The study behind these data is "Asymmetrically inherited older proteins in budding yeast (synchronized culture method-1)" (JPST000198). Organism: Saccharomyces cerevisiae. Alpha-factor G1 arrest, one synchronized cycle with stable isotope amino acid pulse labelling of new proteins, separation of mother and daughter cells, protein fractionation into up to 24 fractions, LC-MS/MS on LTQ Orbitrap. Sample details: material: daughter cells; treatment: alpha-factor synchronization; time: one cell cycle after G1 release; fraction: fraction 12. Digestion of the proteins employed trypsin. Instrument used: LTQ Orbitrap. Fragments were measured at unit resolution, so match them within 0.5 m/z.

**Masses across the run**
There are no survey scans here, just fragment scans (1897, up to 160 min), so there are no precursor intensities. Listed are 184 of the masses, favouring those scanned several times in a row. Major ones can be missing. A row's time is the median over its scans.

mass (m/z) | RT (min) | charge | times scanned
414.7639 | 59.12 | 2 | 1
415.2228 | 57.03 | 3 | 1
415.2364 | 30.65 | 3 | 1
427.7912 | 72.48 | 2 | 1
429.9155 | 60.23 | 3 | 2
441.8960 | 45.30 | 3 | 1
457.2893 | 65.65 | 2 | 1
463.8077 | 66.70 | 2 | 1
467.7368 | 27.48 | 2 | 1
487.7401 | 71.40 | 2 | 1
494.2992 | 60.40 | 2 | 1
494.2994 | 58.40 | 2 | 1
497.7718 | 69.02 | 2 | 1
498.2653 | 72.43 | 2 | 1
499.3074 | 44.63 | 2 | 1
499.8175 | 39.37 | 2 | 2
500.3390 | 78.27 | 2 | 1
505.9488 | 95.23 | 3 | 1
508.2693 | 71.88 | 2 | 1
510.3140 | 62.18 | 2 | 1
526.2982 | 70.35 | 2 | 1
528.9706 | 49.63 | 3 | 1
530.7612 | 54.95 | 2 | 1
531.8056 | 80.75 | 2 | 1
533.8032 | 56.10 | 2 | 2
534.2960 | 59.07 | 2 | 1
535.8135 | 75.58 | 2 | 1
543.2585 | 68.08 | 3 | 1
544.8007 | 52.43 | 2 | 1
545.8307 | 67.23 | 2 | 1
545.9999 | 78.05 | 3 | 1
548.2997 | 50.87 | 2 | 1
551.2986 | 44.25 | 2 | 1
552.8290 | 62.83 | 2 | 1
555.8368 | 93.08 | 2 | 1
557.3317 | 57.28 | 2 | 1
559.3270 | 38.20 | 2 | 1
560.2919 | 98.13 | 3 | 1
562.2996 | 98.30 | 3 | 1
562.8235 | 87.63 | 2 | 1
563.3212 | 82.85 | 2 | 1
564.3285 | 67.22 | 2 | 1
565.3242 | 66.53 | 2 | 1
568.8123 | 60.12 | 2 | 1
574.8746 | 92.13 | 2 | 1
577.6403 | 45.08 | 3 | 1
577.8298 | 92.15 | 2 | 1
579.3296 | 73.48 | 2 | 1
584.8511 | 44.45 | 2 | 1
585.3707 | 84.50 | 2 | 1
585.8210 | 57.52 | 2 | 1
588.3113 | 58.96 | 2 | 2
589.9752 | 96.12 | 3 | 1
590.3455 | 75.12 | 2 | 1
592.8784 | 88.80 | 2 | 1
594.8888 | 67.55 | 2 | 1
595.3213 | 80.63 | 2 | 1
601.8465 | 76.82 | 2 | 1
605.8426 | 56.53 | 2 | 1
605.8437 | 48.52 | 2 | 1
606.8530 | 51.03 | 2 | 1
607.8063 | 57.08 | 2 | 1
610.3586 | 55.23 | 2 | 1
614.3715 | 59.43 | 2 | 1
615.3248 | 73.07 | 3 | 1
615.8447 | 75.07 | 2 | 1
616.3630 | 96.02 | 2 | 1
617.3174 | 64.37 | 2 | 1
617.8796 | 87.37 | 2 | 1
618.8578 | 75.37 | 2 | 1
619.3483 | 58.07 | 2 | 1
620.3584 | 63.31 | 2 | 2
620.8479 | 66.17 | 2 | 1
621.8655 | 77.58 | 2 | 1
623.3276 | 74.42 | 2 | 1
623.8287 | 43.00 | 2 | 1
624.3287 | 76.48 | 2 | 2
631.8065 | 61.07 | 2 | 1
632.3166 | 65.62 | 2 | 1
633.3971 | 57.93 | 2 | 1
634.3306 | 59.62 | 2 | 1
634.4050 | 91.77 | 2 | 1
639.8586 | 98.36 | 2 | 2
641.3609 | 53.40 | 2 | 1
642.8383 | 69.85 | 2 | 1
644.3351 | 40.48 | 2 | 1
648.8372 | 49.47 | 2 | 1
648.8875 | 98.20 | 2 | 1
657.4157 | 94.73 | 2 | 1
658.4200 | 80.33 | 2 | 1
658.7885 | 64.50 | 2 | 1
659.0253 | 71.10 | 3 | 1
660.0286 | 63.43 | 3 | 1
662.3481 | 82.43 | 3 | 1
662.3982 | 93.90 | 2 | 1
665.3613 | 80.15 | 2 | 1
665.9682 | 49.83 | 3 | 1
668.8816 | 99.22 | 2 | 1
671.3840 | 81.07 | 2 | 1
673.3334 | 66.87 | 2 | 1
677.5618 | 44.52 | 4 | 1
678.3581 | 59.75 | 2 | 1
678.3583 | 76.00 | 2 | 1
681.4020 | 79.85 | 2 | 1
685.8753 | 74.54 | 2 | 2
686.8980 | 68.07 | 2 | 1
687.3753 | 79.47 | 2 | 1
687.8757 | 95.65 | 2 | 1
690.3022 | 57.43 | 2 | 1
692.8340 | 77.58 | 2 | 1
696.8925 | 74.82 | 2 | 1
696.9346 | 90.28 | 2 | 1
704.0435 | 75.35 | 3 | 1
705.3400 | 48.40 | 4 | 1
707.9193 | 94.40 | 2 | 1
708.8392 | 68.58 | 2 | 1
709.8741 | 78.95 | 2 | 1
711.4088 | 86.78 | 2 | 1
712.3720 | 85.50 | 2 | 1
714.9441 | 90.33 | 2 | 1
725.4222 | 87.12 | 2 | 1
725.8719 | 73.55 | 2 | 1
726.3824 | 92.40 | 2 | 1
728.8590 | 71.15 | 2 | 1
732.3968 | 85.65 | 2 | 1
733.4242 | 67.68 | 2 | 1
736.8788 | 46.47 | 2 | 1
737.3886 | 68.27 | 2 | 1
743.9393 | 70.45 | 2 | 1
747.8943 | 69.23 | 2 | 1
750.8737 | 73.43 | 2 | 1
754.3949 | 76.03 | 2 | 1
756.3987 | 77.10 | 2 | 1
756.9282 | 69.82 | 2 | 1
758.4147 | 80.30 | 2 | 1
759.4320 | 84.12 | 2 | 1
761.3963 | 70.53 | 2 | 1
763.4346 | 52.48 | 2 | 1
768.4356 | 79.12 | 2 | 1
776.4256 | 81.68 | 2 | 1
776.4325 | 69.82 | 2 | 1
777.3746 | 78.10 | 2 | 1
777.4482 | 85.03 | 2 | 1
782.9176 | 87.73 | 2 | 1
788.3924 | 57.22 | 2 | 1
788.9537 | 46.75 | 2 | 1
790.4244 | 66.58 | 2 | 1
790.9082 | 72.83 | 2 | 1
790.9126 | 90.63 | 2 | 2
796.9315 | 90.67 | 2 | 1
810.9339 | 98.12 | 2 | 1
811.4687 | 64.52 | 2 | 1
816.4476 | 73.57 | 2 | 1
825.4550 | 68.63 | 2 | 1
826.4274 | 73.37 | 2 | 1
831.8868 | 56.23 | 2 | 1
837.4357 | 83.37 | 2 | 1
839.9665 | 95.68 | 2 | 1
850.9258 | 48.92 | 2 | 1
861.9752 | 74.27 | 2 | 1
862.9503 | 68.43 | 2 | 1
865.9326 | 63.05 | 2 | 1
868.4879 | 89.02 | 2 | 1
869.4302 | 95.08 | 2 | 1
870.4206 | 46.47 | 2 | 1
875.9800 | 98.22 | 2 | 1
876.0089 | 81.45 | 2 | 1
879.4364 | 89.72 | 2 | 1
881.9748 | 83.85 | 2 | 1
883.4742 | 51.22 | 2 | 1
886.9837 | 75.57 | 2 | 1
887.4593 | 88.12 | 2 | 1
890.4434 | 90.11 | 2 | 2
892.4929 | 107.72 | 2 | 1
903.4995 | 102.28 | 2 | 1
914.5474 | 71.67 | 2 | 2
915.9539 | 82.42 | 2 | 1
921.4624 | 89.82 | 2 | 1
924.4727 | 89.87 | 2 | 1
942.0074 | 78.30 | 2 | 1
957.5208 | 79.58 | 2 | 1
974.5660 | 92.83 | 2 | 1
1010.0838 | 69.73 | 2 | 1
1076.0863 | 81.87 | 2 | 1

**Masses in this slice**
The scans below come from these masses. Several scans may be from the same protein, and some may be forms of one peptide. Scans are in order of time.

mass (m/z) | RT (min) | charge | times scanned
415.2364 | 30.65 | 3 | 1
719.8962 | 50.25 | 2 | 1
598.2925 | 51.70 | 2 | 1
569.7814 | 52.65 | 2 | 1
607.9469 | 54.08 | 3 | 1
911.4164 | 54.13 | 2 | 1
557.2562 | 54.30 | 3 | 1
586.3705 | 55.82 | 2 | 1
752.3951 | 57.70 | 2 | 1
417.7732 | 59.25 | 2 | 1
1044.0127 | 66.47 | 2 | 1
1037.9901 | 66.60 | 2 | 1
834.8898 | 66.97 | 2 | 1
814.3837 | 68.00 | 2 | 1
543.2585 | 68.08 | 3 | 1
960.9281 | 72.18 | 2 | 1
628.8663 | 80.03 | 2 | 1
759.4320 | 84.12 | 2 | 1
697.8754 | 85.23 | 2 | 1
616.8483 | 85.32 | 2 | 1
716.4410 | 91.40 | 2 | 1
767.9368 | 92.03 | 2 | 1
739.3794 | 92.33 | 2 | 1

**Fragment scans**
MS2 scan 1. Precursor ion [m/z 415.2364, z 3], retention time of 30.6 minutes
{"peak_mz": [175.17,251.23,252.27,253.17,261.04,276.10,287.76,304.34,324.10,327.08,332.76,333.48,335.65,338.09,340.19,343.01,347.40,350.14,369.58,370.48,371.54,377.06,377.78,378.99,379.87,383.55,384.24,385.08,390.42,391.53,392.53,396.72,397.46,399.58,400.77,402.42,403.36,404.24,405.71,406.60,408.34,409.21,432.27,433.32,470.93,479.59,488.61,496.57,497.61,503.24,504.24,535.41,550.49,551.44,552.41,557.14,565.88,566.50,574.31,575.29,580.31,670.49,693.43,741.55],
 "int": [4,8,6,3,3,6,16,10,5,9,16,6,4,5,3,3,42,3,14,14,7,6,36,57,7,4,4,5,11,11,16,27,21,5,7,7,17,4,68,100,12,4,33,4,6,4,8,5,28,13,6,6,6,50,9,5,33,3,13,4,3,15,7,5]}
Peaks accounted for: b6++ = 347.40, y6++ = 369.58, a4+ = 408.34, y9++ = 497.61, y5+ = 551.44, y5+ iso1 = 552.41, b6+ = 693.43
Possible peptides: {"SR(+6.02)SVAWDALAR(+6.02)": "moderate, 80%", "other": "very low, 20%"}

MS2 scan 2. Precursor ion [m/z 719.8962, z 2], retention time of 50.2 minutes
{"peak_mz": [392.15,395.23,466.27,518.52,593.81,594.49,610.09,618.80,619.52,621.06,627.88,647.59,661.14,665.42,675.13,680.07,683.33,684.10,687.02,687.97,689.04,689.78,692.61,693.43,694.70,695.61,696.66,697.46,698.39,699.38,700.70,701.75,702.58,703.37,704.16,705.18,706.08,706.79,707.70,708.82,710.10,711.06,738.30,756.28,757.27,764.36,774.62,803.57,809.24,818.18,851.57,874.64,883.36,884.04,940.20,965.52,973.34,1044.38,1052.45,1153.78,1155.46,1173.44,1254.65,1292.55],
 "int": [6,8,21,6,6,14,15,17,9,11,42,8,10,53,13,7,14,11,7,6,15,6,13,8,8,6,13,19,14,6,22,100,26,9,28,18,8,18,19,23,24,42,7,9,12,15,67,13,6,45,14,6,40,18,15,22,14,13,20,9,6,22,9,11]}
Peaks accounted for: y3+ = 395.23, y4+ = 466.27, y5+ = 594.49, y12++ = 627.88, y6+ = 665.42, b7+ = 675.13, p-H2O++ = 711.06, b8-H2O+ = 756.28, b8-NH3+ = 757.27, y7+ = 764.36, b8+ = 774.62, y8+ = 851.57, y9+ = 965.52, b10+ = 973.34, b11+ = 1044.38, y10+ = 1052.45, y11+ = 1153.78, b12-H2O+ = 1155.46, b12+ = 1173.44, y12+ = 1254.65
Possible peptides: {"AITTSNSVAQAELK(+6.02)": "very high, 99%"}

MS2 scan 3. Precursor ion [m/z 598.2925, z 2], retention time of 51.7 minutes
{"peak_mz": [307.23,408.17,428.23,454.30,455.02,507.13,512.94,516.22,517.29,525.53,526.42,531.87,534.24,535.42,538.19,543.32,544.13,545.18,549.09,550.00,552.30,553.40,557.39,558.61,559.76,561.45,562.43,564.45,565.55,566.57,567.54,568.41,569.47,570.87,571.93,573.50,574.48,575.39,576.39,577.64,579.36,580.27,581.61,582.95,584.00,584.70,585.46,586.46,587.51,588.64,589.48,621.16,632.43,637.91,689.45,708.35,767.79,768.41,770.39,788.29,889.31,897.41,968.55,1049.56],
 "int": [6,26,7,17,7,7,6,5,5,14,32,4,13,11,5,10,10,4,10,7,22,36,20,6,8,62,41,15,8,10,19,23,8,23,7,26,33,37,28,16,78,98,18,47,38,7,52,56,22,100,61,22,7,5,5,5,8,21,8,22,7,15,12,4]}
Peaks accounted for: y2+ = 307.23, y3+ = 408.17, b5+ = 428.23, y4+ = 507.13, y10++ = 534.24, b6-H2O+ = 557.39, y5+ = 564.45, b6+ = 575.39, y6+ = 621.16, b7+ = 632.43, b8+ = 689.45, y7+ = 768.41, b9-H2O+ = 770.39, b9+ = 788.29, b10+ = 889.31, y8+ = 897.41, y9+ = 968.55
Possible peptides: {"GAVAEFGGVTC(+57.02)K": "very high, 99%"}

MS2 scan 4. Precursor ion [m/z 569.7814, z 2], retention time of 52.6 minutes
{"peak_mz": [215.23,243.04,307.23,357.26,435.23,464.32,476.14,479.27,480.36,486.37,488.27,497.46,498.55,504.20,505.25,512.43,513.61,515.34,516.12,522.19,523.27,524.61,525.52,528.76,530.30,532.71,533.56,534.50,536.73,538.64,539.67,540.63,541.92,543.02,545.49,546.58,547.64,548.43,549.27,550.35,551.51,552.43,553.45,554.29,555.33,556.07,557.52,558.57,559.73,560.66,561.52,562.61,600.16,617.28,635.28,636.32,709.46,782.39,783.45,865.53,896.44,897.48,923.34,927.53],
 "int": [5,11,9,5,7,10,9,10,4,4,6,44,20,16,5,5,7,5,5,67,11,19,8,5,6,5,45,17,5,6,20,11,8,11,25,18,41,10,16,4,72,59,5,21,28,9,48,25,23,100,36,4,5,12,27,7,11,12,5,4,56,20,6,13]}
Peaks accounted for: a2+ = 215.23, b2+ = 243.04, y2+ = 307.23, b3+ = 357.26, y3+ = 435.23, b4-H2O+ = 486.37, b4+ = 504.20, y4+ = 522.19, y4+ iso1 = 523.27, p-H2O++ = 560.66, b5-NH3+ = 600.16, b5+ = 617.28, y5+ = 635.28, y5+ iso1 = 636.32, y6+ = 782.39, y6+ iso1 = 783.45, y7+ = 896.44, y7+ iso1 = 897.48
Possible peptides: {"IENFISQC(+57.02)K": "very high, 99%"}

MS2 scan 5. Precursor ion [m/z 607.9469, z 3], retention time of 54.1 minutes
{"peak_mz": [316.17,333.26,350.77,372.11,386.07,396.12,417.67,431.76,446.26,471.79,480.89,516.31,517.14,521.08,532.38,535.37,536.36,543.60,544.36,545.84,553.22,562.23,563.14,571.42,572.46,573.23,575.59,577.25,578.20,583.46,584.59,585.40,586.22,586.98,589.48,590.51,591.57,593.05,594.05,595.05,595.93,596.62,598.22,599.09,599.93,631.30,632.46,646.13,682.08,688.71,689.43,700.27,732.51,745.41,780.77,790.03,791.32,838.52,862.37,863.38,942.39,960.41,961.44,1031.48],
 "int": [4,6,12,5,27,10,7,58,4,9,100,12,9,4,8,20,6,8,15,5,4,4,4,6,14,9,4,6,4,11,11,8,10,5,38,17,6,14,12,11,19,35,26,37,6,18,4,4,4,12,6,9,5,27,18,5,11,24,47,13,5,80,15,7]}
Peaks accounted for: y3+ = 333.26, b7++ = 396.12, b8++ = 431.76, y4+ = 446.26, y9++ = 480.89, y10++ = 516.31, b10++ = 545.84, y11++ or b11++ = 596.62, y6+ = 631.30, y6+ iso1 = 632.46, b13++ = 688.71, b14++ = 745.41, b15++ = 780.77, b7+ = 791.32, b16++ = 838.52, b8+ = 862.37, y9+ = 960.41, y9+ iso1 = 961.44, y10+ = 1031.48
Possible peptides: {"HSSGYVC(+57.02)APMTNAIADK": "very high, 99%"}

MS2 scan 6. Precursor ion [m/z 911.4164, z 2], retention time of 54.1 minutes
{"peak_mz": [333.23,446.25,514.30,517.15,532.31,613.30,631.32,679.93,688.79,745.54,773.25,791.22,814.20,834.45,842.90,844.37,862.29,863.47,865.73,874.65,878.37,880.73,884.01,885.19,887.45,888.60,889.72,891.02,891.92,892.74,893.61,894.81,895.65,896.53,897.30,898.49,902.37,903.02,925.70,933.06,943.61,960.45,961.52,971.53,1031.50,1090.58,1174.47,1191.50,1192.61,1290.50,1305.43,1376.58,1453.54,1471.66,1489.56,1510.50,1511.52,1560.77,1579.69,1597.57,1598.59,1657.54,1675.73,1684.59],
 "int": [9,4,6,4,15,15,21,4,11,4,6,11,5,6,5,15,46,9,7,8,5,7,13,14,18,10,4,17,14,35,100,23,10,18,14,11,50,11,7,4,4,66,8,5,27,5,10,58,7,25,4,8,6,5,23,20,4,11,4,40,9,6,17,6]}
The same neutral mass as scan 5, in a different charge state and at about the same time. Recurring here: that scan's b7+, b8+, b13++, y3+, y4+, y9+ and y10+.
Peaks accounted for: y3+ = 333.23, y4+ = 446.25, b5-H2O+ = 514.30, y5+ = 517.15, b5+ = 532.31, y6-H2O+ or b6-H2O+ = 613.30, y6+ or b6+ = 631.32, b13++ = 688.79, b7-H2O+ = 773.25, b7+ = 791.22, y16++ = 842.90, b8-H2O+ = 844.37, b8+ = 862.29, p-H2O++ = 902.37, y9+ = 960.45, y9+ iso1 = 961.52, y10+ = 1031.50, b10+ = 1090.58, y11-NH3+ = 1174.47, y11+ = 1191.50, y11+ iso1 = 1192.61, y12+ = 1290.50, b12+ = 1305.43, b13+ = 1376.58, y13+ = 1453.54, b14-H2O+ = 1471.66, b14+ = 1489.56, b15+ = 1560.77, y15-H2O+ = 1579.69, y15+ = 1597.57, y15+ iso1 = 1598.59, b16-H2O+ = 1657.54, b16+ = 1675.73, y16+ = 1684.59
Possible peptides: {"HSSGYVC(+57.02)APMTNAIADK": "very high, 99%"}

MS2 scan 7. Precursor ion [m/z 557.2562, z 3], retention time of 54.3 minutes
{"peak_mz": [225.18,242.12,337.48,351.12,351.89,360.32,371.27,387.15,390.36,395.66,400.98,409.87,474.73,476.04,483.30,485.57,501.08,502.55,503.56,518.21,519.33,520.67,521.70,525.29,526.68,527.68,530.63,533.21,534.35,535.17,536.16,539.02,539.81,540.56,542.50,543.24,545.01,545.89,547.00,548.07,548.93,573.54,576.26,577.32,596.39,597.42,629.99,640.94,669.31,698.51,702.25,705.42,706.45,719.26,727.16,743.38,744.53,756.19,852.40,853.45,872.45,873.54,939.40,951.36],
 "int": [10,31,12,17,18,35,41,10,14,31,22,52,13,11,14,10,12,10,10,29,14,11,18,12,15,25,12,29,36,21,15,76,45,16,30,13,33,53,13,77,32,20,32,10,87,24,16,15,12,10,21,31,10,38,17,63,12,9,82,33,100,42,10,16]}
Peaks accounted for: b7++ = 360.32, y3+ = 390.36, b8++ = 409.87, b9++ = 483.30, b5+ = 525.29, y9++ = 545.01, b10++ = 548.07, y10++ = 573.54, y5+ = 576.26, y5+ iso1 = 577.32, y11++ = 629.99, b12++ = 640.94, b13++ = 669.31, y12++ = 698.51, y6+ = 705.42, y6+ iso1 = 706.45, b7+ = 719.26, y13++ = 727.16, y7+ = 852.40, y7+ iso1 = 853.45, y8+ = 951.36
Possible peptides: {"C(+57.02)GGHLGHVFEGEGWK": "very high, 99%"}

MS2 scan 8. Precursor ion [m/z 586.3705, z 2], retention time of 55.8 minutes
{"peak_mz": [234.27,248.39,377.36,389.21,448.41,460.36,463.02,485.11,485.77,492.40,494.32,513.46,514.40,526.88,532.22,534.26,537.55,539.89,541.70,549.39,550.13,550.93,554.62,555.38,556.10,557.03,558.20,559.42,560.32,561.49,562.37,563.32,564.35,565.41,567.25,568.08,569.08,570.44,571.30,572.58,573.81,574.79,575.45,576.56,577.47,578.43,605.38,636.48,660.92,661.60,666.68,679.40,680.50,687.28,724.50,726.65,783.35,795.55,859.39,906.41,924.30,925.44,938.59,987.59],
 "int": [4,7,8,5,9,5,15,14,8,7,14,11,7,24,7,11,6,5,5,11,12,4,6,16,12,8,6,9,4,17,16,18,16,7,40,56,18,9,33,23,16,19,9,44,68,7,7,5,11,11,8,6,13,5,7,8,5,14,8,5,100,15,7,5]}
Peaks accounted for: b3+ = 377.36, y8++ = 463.02, b4+ = 492.40, y5-H2O+ = 549.39, y5+ = 567.25, p-H2O++ = 577.47, b5+ = 605.38, y6+ = 680.50, y7+ = 795.55, y8-H2O+ = 906.41, y8+ = 924.30, y8+ iso1 = 925.44
Possible peptides: {"LK(+6.02)EDILTISK(+6.02)": "very low, 30%", "other": "moderate, 70%"}

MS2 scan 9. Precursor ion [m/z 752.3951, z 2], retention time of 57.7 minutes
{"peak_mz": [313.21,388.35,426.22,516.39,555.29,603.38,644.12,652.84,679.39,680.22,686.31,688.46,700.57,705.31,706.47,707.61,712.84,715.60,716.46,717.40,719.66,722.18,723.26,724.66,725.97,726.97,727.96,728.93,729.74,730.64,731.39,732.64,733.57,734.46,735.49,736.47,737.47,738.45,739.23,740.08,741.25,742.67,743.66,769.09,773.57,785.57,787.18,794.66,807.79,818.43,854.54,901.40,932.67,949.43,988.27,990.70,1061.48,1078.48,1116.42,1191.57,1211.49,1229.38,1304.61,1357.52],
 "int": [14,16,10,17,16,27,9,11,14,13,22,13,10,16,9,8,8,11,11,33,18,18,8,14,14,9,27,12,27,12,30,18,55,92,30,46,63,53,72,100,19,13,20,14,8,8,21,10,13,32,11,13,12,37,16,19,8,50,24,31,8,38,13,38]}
Peaks accounted for: b3+ = 313.21, y3+ = 388.35, b4+ = 426.22, y4+ = 516.39, b5+ = 555.29, y5+ = 603.38, y11++ = 652.84, b6+ = 686.31, y6+ = 717.40, p-H2O++ = 743.66, b7+ = 787.18, y7+ = 818.43, b8+ = 901.40, y8+ = 949.43, b9+ = 988.27, y9-NH3+ = 1061.48, y9+ = 1078.48, b10+ = 1116.42, y10+ = 1191.57, b11-H2O+ = 1211.49, b11+ = 1229.38, y11+ = 1304.61, b12+ = 1357.52
Possible peptides: {"AQIIEMTNSQIQK": "very high, 99%"}

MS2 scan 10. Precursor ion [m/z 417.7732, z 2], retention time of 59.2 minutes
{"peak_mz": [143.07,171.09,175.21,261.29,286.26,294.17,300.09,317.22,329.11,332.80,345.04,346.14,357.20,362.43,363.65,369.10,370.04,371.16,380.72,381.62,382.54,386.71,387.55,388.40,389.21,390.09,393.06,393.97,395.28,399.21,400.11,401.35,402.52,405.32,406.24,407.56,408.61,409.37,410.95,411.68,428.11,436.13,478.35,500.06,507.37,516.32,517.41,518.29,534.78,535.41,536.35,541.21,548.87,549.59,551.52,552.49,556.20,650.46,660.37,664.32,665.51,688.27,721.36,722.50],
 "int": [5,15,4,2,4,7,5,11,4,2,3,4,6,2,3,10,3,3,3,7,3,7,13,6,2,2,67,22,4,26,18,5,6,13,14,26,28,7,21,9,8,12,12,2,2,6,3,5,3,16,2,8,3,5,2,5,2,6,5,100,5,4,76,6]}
Peaks accounted for: a2+ = 143.07, b2+ = 171.09, b3+ = 300.09, b4+ = 399.21, p-H2O++ = 408.61, y4+ = 436.13, y5-NH3+ = 518.29, y5+ = 535.41, y5+ iso1 = 536.35, y6+ = 664.32, y6+ iso1 = 665.51, y7+ = 721.36, y7+ iso1 = 722.50
Possible peptides: {"IGEVLGIK(+6.02)": "high, 95%"}

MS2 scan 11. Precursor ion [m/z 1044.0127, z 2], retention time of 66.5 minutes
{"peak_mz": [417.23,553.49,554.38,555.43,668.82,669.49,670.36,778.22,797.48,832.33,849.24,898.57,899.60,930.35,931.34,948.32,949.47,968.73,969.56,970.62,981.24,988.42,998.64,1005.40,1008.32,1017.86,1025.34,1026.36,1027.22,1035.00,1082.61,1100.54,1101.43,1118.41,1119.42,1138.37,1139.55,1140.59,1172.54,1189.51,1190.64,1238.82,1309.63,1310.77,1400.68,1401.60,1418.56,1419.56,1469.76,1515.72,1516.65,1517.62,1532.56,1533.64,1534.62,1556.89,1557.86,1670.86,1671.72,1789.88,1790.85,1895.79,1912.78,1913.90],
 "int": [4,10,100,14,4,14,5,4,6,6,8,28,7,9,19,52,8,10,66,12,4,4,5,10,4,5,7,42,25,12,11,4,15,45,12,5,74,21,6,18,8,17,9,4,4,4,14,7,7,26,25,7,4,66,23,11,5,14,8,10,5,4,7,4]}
Peaks accounted for: y3+ = 417.23, b7+ = 778.22, b8+ = 849.24, b9-H2O+ or y16++ = 930.35, b9+ = 948.32, b9+ iso1 = 949.47, y8+ = 1008.32, p-H2O++ = 1035.00, y9+ = 1139.55, y9+ iso1 = 1140.59, y10+ = 1238.82, y11+ = 1309.63, y11+ iso1 = 1310.77, b15+ = 1670.86, b17-NH3+ = 1895.79, b17+ = 1912.78, b17+ iso1 = 1913.90
Possible peptides: {"DLGIYTDAVMNEYKGKNR": "low, 45%", "VLEDSTIHIK(+4.03)DYEDDER(+6.02)": "very low, 15%", "other": "low, 40%"}
More than one peptide fits the precursor and some of the fragments.

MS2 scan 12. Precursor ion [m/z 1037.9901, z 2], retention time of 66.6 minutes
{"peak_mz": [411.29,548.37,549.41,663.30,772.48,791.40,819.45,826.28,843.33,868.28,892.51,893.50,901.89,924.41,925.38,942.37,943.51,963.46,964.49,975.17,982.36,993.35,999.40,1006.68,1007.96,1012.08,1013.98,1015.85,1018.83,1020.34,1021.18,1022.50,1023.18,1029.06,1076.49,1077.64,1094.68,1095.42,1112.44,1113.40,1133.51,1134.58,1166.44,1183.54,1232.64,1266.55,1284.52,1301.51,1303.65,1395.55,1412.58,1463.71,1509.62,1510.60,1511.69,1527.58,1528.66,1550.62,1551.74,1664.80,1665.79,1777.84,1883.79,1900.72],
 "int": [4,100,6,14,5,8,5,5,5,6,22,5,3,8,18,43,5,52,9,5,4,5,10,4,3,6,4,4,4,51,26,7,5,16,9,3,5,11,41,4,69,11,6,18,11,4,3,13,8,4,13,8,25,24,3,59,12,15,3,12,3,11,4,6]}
Peaks accounted for: b3+ = 411.29, y4+ = 548.37, y4+ iso1 = 549.41, y5+ = 663.30, y6+ = 791.40, b7-NH3+ = 826.28, b7+ = 843.33, y7+ = 892.51, y7+ iso1 = 893.50, b8-H2O+ = 924.41, b8-NH3+ = 925.38, b8+ = 942.37, b8+ iso1 = 943.51, y8+ = 963.46, y8+ iso1 = 964.49, b9-NH3+ = 982.36, b9+ = 999.40, p-H2O++ = 1029.06, y9+ = 1076.49, y9+ iso1 = 1077.64, b10-NH3+ = 1095.42, b10+ = 1112.44, b10+ iso1 = 1113.40, y10+ = 1133.51, y10+ iso1 = 1134.58, b11-NH3+ = 1166.44, b11+ = 1183.54, y11+ = 1232.64, b12-H2O+ = 1266.55, b12+ = 1284.52, y12+ = 1303.65, b13-NH3+ = 1395.55, b13+ = 1412.58, y13+ = 1463.71, b14-H2O+ = 1509.62, b14+ = 1527.58, b14+ iso1 = 1528.66, y14+ = 1550.62, y14+ iso1 = 1551.74, y15+ = 1664.80, y15+ iso1 = 1665.79, y16+ = 1777.84, b17-NH3+ = 1883.79, b17+ = 1900.72
Possible peptides: {"C(+57.02)HLNSC(+57.02)AVGIATQDPYLR": "very high, 99%"}

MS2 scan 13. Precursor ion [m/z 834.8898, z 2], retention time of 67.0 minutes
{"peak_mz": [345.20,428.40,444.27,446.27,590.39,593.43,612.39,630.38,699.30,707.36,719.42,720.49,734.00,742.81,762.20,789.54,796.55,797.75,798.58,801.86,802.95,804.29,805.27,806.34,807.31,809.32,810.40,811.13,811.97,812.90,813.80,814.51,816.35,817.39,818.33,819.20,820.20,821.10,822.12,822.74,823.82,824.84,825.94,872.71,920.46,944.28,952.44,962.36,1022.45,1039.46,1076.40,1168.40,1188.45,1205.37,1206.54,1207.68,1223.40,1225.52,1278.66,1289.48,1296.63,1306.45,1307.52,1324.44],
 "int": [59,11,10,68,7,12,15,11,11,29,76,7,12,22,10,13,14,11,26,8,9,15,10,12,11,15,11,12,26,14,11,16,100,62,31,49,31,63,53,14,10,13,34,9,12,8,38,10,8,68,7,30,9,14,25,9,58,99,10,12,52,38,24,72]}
Peaks accounted for: y3+ = 345.20, b5+ = 444.27, y4+ = 446.27, y5+ = 593.43, b7+ = 630.38, b8-H2O+ = 699.30, y6+ = 707.36, y14++ = 742.81, p-H2O++ = 825.94, y8+ = 952.44, b10+ = 962.36, y9-NH3+ = 1022.45, y9+ = 1039.46, b11+ = 1076.40, y10+ = 1168.40, b12-NH3+ = 1206.54, b12-NH3+ iso1 = 1207.68, b12+ = 1223.40, y11+ = 1225.52, y12+ = 1296.63, b13+ = 1324.44
Possible peptides: {"ALGMAGESNMNFTPTK": "very high, 99%"}

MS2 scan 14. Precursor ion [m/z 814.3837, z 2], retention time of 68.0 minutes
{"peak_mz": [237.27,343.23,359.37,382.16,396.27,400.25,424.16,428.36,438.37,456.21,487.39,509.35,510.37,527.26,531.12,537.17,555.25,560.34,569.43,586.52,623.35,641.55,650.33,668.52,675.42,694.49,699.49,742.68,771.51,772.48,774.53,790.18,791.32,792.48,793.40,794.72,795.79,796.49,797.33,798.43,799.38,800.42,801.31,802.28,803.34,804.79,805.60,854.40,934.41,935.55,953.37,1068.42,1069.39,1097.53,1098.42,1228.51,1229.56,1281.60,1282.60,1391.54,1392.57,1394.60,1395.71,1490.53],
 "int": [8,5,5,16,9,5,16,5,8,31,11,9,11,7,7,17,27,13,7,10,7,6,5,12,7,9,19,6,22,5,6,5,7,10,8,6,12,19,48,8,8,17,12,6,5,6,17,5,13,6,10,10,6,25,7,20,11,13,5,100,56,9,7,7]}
Peaks accounted for: b2+ = 237.27, b3-H2O+ = 382.16, b3+ = 400.25, y4-H2O+ = 428.36, b4+ = 531.12, y5+ = 560.34, y6+ = 675.42, y7+ = 774.53, p-H2O++ = 805.60, b6+ = 854.40, y8+ = 934.41, y8+ iso1 = 935.55, b7+ = 953.37, b8+ = 1068.42, b8+ iso1 = 1069.39, y9+ = 1097.53, y9+ iso1 = 1098.42, y10+ = 1228.51, y10+ iso1 = 1229.56, b10+ = 1281.60, b10+ iso1 = 1282.60, y11+ = 1391.54, y11+ iso1 = 1392.57, b11+ = 1394.60, b11+ iso1 = 1395.71, y12+ = 1490.53
Possible peptides: {"HVYMYC(+57.02)VDNVLSK": "very high, 99%"}

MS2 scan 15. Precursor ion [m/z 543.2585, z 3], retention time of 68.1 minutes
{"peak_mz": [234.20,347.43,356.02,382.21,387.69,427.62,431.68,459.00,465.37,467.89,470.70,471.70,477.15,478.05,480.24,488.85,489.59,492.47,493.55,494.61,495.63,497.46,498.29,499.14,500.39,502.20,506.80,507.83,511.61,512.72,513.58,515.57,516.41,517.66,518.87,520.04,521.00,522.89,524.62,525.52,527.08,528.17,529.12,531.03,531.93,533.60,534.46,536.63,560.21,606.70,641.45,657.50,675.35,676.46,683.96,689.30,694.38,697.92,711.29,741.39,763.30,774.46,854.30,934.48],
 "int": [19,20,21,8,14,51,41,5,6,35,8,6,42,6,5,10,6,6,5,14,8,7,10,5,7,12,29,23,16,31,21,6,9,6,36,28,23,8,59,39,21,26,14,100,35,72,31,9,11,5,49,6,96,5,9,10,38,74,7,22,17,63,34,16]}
Same neutral mass as scan 14, in a different charge state and at about the same time. Recurring here: scan 14's b6+, y5+, y6+, y7+ and y8+.
Peaks accounted for: y2+ = 234.20, b3-H2O+ = 382.21, y7++ = 387.69, b6++ = 427.62, y8++ = 467.89, b7++ = 477.15, y5+ = 560.21, b10++ = 641.45, y6+ = 675.35, y6+ iso1 = 676.46, b11-NH3++ or b11-H2O++ = 689.30, b5+ = 694.38, b11++ = 697.92, b12++ = 741.39, y7+ = 774.46, b6+ = 854.30, y8+ = 934.48
Possible peptides: {"HVYMYC(+57.02)VDNVLSK": "very high, 99%"}

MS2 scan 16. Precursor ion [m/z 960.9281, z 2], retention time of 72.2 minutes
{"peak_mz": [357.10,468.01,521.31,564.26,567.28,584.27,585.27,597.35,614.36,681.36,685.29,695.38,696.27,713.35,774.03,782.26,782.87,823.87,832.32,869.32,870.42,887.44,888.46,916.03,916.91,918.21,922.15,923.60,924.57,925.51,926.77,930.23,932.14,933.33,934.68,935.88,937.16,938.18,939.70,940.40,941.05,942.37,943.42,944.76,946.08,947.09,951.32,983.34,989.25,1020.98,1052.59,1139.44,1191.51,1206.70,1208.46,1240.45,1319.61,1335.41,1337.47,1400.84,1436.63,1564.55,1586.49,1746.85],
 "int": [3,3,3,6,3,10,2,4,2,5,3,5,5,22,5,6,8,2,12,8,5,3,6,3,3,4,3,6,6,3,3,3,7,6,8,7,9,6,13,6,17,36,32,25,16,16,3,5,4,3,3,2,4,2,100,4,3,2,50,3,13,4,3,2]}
Peaks accounted for: b3+ = 357.10, y3+ = 521.31, b5-NH3+ = 567.28, b5+ = 584.27, b5+ iso1 = 585.27, y4+ = 681.36, a6+ = 685.29, b6-H2O+ = 695.38, b6+ = 713.35, y5+ = 782.26, y12++ = 782.87, y13++ = 832.32, y6+ = 869.32, y6+ iso1 = 870.42, y7+ = 983.34, b9+ = 1052.59, b10+ = 1139.44, y9-NH3+ = 1191.51, y9+ = 1208.46, b11+ = 1240.45, y10-H2O+ = 1319.61, y10+ = 1337.47, y11+ = 1436.63, y12+ = 1564.55, b14+ = 1746.85
Possible peptides: {"AWVQVEPQNSTC(+57.02)WC(+57.02)R": "very high, 99%"}

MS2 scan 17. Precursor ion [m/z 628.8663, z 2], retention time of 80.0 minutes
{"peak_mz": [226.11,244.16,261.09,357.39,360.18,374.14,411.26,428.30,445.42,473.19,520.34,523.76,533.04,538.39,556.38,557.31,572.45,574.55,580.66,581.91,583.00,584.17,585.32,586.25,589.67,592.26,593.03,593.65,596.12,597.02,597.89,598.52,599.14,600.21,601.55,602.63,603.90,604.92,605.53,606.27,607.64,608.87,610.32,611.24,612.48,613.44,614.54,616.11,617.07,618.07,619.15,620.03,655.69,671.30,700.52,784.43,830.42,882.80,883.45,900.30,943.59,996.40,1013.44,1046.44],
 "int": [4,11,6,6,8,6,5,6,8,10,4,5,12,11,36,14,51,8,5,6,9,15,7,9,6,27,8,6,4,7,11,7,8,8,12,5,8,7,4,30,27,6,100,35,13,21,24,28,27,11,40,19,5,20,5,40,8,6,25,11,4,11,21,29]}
Peaks accounted for: y2-H2O+ = 226.11, y2+ = 244.16, b3+ = 374.14, b4+ = 473.19, y9++ = 523.76, y5+ = 557.31, y10++ = 572.45, b5+ = 586.25, y6+ = 671.30, y7+ = 784.43, y8+ = 883.45, b8+ = 900.30, b9-NH3+ = 996.40, b9+ = 1013.44, y9+ = 1046.44
Possible peptides: {"LPYVLNAEIPK": "very high, 99%"}

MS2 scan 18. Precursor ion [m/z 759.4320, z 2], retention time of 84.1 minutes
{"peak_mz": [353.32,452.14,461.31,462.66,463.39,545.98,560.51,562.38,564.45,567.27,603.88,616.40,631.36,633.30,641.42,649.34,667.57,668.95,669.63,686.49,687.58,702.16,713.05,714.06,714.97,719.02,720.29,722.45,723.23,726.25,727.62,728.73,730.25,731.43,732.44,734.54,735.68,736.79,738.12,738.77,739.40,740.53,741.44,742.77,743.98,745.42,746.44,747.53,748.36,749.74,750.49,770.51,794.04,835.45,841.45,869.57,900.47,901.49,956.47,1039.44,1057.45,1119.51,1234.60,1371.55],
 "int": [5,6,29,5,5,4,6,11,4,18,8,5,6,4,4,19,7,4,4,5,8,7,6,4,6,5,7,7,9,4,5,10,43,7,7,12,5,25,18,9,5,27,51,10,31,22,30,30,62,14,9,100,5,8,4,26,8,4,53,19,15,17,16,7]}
Peaks accounted for: y4+ = 461.31, b5+ = 562.38, b6-H2O+ = 631.36, b6+ = 649.34, y12++ = 667.57, b7-H2O+ = 730.25, b7-H2O+ iso1 = 731.43, b7+ = 748.36, y7+ = 770.51, y8+ = 869.57, y9+ = 956.47, b10-H2O+ = 1039.44, b10+ = 1057.45, y10+ = 1119.51, y11+ = 1234.60, b13+ = 1371.55
Possible peptides: {"LAVDYSVPLVTNVK": "very high, 99%"}

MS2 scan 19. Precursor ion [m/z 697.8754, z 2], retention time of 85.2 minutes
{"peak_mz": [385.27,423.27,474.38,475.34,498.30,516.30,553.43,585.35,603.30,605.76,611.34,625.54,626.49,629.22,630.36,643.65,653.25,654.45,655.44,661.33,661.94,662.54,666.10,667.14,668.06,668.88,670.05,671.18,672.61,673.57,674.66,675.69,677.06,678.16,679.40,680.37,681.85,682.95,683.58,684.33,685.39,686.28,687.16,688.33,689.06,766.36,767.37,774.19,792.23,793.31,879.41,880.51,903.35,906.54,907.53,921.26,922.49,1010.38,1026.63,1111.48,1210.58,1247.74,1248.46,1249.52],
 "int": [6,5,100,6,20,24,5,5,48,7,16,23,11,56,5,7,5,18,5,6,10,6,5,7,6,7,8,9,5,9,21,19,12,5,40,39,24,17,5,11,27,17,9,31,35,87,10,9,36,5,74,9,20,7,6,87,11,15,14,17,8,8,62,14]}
Peaks accounted for: b4+ = 385.27, y4+ = 474.38, y4+ iso1 = 475.34, b5-H2O+ = 498.30, b5+ = 516.30, y5-H2O+ = 585.35, y5+ = 603.30, y10++ = 605.76, b6-H2O+ = 611.34, b6+ = 629.22, b6+ iso1 = 630.36, y11++ = 662.54, p-H2O++ = 689.06, y6+ = 766.36, y6+ iso1 = 767.37, b7+ = 792.23, b7+ iso1 = 793.31, y7+ = 879.41, y7+ iso1 = 880.51, b8-H2O+ = 903.35, b8+ = 921.26, y8+ = 1010.38, y9+ = 1111.48, y10+ = 1210.58, b11+ = 1248.46, b11+ iso1 = 1249.52
Possible peptides: {"AIVTMIYEPMVK": "very high, 99%"}

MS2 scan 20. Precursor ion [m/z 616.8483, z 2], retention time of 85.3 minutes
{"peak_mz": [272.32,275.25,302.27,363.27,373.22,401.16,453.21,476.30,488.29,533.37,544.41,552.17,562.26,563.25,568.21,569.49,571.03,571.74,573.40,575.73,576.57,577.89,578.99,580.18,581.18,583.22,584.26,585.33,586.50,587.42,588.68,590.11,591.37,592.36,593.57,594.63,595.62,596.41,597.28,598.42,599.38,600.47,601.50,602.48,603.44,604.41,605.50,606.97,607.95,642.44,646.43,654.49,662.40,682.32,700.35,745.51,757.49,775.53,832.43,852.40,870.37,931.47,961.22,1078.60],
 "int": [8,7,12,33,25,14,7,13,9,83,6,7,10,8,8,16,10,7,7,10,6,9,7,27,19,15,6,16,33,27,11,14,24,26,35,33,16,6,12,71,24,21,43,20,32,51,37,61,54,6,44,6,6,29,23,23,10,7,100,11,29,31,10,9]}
Peaks accounted for: b3+ = 302.27, y3+ = 363.27, a4+ or y7++ = 373.22, b4+ = 401.16, y4+ = 476.30, b5+ = 488.29, y5+ = 533.37, b6-H2O+ = 569.49, y11++ = 588.68, y6+ = 646.43, b7-H2O+ = 682.32, b7+ = 700.35, y7+ = 745.51, b8+ = 757.49, y8+ = 832.43, b9-H2O+ = 852.40, b9+ = 870.37, y9+ = 931.47, y10+ = 1078.60
Possible peptides: {"GPFVSVLGLSEK": "very high, 99%"}

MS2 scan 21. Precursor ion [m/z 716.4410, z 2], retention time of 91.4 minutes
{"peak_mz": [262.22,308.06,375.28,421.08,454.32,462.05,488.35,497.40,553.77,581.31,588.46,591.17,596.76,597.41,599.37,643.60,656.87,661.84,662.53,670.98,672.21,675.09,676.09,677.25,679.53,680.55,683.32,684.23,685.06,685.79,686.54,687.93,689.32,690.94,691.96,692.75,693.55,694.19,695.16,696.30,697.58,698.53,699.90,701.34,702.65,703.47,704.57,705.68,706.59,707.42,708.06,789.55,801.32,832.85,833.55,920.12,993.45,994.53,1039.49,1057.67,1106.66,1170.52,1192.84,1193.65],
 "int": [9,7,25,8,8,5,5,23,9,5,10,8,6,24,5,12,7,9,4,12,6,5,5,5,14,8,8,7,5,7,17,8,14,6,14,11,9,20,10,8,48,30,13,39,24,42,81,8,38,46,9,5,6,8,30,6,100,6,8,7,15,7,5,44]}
Peaks accounted for: no ion series assigned
Possible peptides: no peptide assigned

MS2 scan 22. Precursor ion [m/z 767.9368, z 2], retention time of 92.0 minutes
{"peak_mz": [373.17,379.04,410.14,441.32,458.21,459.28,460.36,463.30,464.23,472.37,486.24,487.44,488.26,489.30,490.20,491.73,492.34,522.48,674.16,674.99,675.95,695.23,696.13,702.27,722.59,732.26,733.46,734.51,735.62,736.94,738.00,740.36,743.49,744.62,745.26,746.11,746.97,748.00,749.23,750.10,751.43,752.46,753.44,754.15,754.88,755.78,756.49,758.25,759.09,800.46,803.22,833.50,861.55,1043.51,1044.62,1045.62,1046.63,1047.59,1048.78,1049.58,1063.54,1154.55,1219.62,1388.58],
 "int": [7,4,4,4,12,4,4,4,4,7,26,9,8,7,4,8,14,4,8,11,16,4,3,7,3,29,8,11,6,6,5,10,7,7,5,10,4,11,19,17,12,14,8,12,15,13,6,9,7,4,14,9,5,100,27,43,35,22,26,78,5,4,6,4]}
Peaks accounted for: b4+ = 373.17, a5+ = 458.21, y4-H2O+ = 460.36, b5+ = 486.24, y12++ = 675.95, y9+ = 1049.58, b11+ = 1154.55, y11+ = 1219.62
Possible peptides: {"AIMGLPLTPYPVEK(+6.02)": "very high, 99%"}

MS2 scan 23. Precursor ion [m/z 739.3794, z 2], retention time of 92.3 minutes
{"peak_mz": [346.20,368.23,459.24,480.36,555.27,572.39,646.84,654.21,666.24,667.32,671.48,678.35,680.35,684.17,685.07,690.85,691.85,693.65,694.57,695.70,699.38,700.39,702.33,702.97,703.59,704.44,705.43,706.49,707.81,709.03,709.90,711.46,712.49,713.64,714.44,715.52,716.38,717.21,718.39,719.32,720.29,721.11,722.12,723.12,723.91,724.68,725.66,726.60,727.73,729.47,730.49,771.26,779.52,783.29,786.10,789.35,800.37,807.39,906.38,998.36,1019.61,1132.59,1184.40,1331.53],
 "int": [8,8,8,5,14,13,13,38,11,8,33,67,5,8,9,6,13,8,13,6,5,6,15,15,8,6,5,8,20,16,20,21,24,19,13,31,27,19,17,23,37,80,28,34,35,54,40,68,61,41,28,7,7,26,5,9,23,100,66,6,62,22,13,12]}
Peaks accounted for: b3+ = 346.20, b4+ = 459.24, y3+ = 480.36, b5-NH3+ = 555.27, b5+ = 572.39, y10++ = 646.84, b6+ = 671.48, y5+ = 678.35, b7-NH3+ = 783.29, y6-H2O+ = 789.35, b7+ = 800.37, y6+ = 807.39, y7+ = 906.38, b9+ = 998.36, y8+ = 1019.61, y9+ = 1132.59, b11+ = 1331.53
Possible peptides: {"ANC(+57.02)ILVEPTWFK": "very high, 99%"}

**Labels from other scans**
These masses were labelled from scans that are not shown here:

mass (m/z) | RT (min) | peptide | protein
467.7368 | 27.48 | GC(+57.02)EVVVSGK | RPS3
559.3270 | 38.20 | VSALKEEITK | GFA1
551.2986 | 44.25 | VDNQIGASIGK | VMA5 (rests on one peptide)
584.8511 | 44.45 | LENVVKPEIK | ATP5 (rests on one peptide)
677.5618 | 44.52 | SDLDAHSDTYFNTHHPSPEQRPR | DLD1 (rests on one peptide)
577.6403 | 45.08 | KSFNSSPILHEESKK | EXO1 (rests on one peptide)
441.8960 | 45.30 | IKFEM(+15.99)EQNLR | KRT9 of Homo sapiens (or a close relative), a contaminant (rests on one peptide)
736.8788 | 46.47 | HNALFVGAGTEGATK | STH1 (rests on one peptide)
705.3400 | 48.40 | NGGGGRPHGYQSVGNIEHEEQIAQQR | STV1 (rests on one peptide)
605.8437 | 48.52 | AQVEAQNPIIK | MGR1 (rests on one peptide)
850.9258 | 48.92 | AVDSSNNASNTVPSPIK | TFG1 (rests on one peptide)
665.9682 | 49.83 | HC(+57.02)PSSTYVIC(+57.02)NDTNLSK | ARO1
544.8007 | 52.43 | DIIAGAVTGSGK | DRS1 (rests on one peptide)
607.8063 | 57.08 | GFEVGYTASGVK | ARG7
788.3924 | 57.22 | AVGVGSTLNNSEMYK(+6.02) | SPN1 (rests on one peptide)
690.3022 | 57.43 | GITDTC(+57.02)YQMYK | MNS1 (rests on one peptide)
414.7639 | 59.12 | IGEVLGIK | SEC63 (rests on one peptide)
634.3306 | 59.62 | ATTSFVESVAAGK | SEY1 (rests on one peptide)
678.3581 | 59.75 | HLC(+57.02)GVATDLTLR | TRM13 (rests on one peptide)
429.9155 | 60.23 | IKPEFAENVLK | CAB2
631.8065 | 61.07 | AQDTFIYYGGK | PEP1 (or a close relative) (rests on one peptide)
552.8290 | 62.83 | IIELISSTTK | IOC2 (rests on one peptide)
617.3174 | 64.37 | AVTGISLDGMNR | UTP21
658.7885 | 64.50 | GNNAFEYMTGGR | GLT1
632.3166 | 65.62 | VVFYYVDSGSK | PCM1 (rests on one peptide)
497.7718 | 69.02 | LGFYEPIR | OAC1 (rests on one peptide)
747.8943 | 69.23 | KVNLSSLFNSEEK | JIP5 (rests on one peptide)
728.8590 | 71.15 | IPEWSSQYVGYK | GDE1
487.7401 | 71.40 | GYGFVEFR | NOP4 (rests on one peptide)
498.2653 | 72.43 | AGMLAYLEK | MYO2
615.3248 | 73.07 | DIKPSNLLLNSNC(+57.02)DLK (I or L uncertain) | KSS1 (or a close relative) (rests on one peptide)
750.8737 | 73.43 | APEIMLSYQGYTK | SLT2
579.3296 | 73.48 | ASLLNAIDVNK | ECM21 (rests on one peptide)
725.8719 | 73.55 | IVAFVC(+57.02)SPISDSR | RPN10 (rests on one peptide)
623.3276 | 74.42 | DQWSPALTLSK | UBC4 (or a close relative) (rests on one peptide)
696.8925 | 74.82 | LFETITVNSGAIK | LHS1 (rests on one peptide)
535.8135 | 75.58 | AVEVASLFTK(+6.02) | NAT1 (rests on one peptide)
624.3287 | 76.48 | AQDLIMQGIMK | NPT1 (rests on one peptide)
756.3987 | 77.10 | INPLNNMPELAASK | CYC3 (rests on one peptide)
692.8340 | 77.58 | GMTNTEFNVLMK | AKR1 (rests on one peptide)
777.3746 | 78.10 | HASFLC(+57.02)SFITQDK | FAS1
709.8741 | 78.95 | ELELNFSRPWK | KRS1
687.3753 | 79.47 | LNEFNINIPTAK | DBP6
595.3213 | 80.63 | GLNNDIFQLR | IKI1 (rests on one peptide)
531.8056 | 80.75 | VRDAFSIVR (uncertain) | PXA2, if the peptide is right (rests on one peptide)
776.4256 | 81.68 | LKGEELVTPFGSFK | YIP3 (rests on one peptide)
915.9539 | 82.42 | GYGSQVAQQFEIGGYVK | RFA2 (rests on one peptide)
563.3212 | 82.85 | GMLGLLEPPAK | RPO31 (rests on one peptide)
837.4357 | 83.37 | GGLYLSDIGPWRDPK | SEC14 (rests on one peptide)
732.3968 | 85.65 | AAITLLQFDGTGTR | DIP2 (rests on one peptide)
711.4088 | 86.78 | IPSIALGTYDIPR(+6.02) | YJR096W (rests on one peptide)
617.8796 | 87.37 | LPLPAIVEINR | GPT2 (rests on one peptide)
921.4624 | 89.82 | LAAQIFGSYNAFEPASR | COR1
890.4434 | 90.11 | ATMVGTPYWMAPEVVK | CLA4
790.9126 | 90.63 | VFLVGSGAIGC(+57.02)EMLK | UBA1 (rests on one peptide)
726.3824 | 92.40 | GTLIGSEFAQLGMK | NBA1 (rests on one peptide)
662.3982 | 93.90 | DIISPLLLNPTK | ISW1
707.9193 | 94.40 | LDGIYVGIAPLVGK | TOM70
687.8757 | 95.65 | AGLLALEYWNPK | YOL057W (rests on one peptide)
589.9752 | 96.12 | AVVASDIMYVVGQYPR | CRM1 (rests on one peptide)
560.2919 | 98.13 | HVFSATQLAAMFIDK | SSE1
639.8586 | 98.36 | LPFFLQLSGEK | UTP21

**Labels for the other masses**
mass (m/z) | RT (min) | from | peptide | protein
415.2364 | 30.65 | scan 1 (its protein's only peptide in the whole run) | SR(+6.02)SVAWDALAR(+6.02) (uncertain) | VMA13, if the peptide is right (rests on one peptide)
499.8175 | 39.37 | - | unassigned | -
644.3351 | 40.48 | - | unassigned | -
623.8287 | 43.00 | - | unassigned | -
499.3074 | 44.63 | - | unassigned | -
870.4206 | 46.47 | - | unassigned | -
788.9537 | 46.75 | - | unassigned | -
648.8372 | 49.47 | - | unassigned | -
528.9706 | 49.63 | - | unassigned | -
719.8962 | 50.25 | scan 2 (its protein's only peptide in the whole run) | AITTSNSVAQAELK(+6.02) | MRPL8 (rests on one peptide)
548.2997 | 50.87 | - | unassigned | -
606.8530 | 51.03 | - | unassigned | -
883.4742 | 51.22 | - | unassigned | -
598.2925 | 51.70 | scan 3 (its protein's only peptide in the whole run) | GAVAEFGGVTC(+57.02)K | DPH6 (rests on one peptide)
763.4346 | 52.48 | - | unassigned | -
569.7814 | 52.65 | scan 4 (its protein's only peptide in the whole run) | IENFISQC(+57.02)K | ERJ5 (rests on one peptide)
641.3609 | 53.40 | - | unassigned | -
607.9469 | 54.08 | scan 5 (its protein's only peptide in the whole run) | HSSGYVC(+57.02)APMTNAIADK | RIB3 (rests on one peptide)
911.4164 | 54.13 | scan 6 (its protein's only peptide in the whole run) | HSSGYVC(+57.02)APMTNAIADK | RIB3 (rests on one peptide)
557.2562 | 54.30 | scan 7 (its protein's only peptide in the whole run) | C(+57.02)GGHLGHVFEGEGWK | MXR2 (rests on one peptide)
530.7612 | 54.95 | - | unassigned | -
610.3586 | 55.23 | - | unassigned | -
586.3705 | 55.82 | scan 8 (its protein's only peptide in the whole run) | LK(+6.02)EDILTISK(+6.02) (only a guess) | DYN2, if the peptide is right (rests on one peptide)
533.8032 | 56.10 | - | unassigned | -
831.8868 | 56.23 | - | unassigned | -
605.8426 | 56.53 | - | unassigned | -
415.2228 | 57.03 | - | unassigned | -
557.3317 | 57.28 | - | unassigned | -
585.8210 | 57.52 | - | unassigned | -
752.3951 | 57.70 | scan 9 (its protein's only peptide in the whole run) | AQIIEMTNSQIQK | SEC10 (rests on one peptide)
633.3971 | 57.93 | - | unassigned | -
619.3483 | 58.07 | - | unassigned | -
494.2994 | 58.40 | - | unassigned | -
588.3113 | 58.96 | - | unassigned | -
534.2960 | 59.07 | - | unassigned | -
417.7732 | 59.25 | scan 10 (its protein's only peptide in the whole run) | IGEVLGIK(+6.02) | SEC63 (rests on one peptide)
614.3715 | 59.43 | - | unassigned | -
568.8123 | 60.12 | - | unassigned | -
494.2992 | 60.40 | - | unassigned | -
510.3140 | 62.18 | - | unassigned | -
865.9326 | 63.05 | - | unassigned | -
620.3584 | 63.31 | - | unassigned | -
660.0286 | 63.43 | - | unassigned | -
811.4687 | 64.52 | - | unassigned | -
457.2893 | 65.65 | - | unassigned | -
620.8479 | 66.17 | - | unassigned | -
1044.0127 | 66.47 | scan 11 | DLGIYTDAVMNEYKGKNR (only a guess) | -
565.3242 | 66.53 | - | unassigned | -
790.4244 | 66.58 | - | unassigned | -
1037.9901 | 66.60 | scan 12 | C(+57.02)HLNSC(+57.02)AVGIATQDPYLR | GLT1
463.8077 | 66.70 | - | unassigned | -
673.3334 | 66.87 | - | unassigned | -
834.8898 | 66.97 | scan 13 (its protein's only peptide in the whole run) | ALGMAGESNMNFTPTK | NAB2 (rests on one peptide)
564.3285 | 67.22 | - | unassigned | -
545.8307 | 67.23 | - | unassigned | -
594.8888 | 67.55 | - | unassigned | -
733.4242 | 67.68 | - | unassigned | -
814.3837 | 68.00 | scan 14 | HVYMYC(+57.02)VDNVLSK | QRI1
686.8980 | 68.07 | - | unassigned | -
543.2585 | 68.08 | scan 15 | HVYMYC(+57.02)VDNVLSK | QRI1
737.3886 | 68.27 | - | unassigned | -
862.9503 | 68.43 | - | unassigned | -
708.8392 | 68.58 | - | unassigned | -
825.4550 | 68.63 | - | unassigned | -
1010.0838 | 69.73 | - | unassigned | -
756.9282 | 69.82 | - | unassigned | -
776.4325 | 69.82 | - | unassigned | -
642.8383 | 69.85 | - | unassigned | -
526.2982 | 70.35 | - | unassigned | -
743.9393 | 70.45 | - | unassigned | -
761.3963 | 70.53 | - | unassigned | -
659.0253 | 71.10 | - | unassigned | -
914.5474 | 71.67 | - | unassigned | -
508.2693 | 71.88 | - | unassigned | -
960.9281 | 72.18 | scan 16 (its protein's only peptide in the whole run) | AWVQVEPQNSTC(+57.02)WC(+57.02)R | MSC2 (rests on one peptide)
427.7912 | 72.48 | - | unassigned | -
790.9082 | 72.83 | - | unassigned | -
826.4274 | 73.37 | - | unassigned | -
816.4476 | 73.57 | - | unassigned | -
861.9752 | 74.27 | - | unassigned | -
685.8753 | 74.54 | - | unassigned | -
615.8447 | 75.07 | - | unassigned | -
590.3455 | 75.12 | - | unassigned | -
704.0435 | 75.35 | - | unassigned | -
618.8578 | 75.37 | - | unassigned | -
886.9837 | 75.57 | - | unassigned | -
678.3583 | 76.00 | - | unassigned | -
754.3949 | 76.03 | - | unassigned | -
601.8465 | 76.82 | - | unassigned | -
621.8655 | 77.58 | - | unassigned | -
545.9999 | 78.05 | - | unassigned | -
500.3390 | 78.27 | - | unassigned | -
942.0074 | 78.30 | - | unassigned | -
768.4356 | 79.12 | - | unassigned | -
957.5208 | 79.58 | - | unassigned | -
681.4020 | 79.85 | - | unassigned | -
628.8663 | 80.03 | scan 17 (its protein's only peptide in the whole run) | LPYVLNAEIPK | PBY1 (rests on one peptide)
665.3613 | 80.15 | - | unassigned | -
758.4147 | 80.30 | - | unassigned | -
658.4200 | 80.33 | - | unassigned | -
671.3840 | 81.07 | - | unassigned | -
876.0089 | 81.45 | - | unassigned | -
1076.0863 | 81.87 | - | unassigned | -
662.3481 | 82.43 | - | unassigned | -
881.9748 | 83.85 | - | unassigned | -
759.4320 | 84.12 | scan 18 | LAVDYSVPLVTNVK | URA2
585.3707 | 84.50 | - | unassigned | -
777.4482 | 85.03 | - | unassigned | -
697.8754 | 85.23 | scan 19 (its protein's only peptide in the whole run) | AIVTMIYEPMVK | LEC1 (rests on one peptide)
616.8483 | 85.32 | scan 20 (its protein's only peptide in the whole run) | GPFVSVLGLSEK | PAN6 (rests on one peptide)
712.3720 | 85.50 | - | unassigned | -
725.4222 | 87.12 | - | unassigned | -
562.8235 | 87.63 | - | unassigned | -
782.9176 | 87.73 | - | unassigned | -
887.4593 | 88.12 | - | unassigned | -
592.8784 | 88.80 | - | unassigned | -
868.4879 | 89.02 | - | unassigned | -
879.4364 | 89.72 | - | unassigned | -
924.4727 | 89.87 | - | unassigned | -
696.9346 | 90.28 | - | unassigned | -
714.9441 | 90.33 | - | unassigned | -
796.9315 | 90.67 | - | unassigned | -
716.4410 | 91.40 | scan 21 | unassigned | -
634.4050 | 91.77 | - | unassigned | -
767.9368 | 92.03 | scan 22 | AIMGLPLTPYPVEK(+6.02) | URA2
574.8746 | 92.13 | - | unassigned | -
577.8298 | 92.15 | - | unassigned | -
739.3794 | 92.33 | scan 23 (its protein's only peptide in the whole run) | ANC(+57.02)ILVEPTWFK | MRX3 (rests on one peptide)
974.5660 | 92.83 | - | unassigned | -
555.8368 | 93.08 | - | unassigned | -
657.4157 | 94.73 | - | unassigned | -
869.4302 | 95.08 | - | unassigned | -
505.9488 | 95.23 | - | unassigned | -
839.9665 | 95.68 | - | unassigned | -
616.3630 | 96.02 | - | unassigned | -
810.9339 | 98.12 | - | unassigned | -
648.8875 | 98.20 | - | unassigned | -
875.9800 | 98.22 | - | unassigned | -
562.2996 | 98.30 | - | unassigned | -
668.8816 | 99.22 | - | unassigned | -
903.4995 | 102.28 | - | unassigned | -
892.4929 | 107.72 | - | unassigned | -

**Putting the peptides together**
- Scans 18 and 22: 2 peptides of Multifunctional protein URA2 (URA2, P07259). These scans cover residues 1288-1301 and 1463-1476 of its 2214 residues.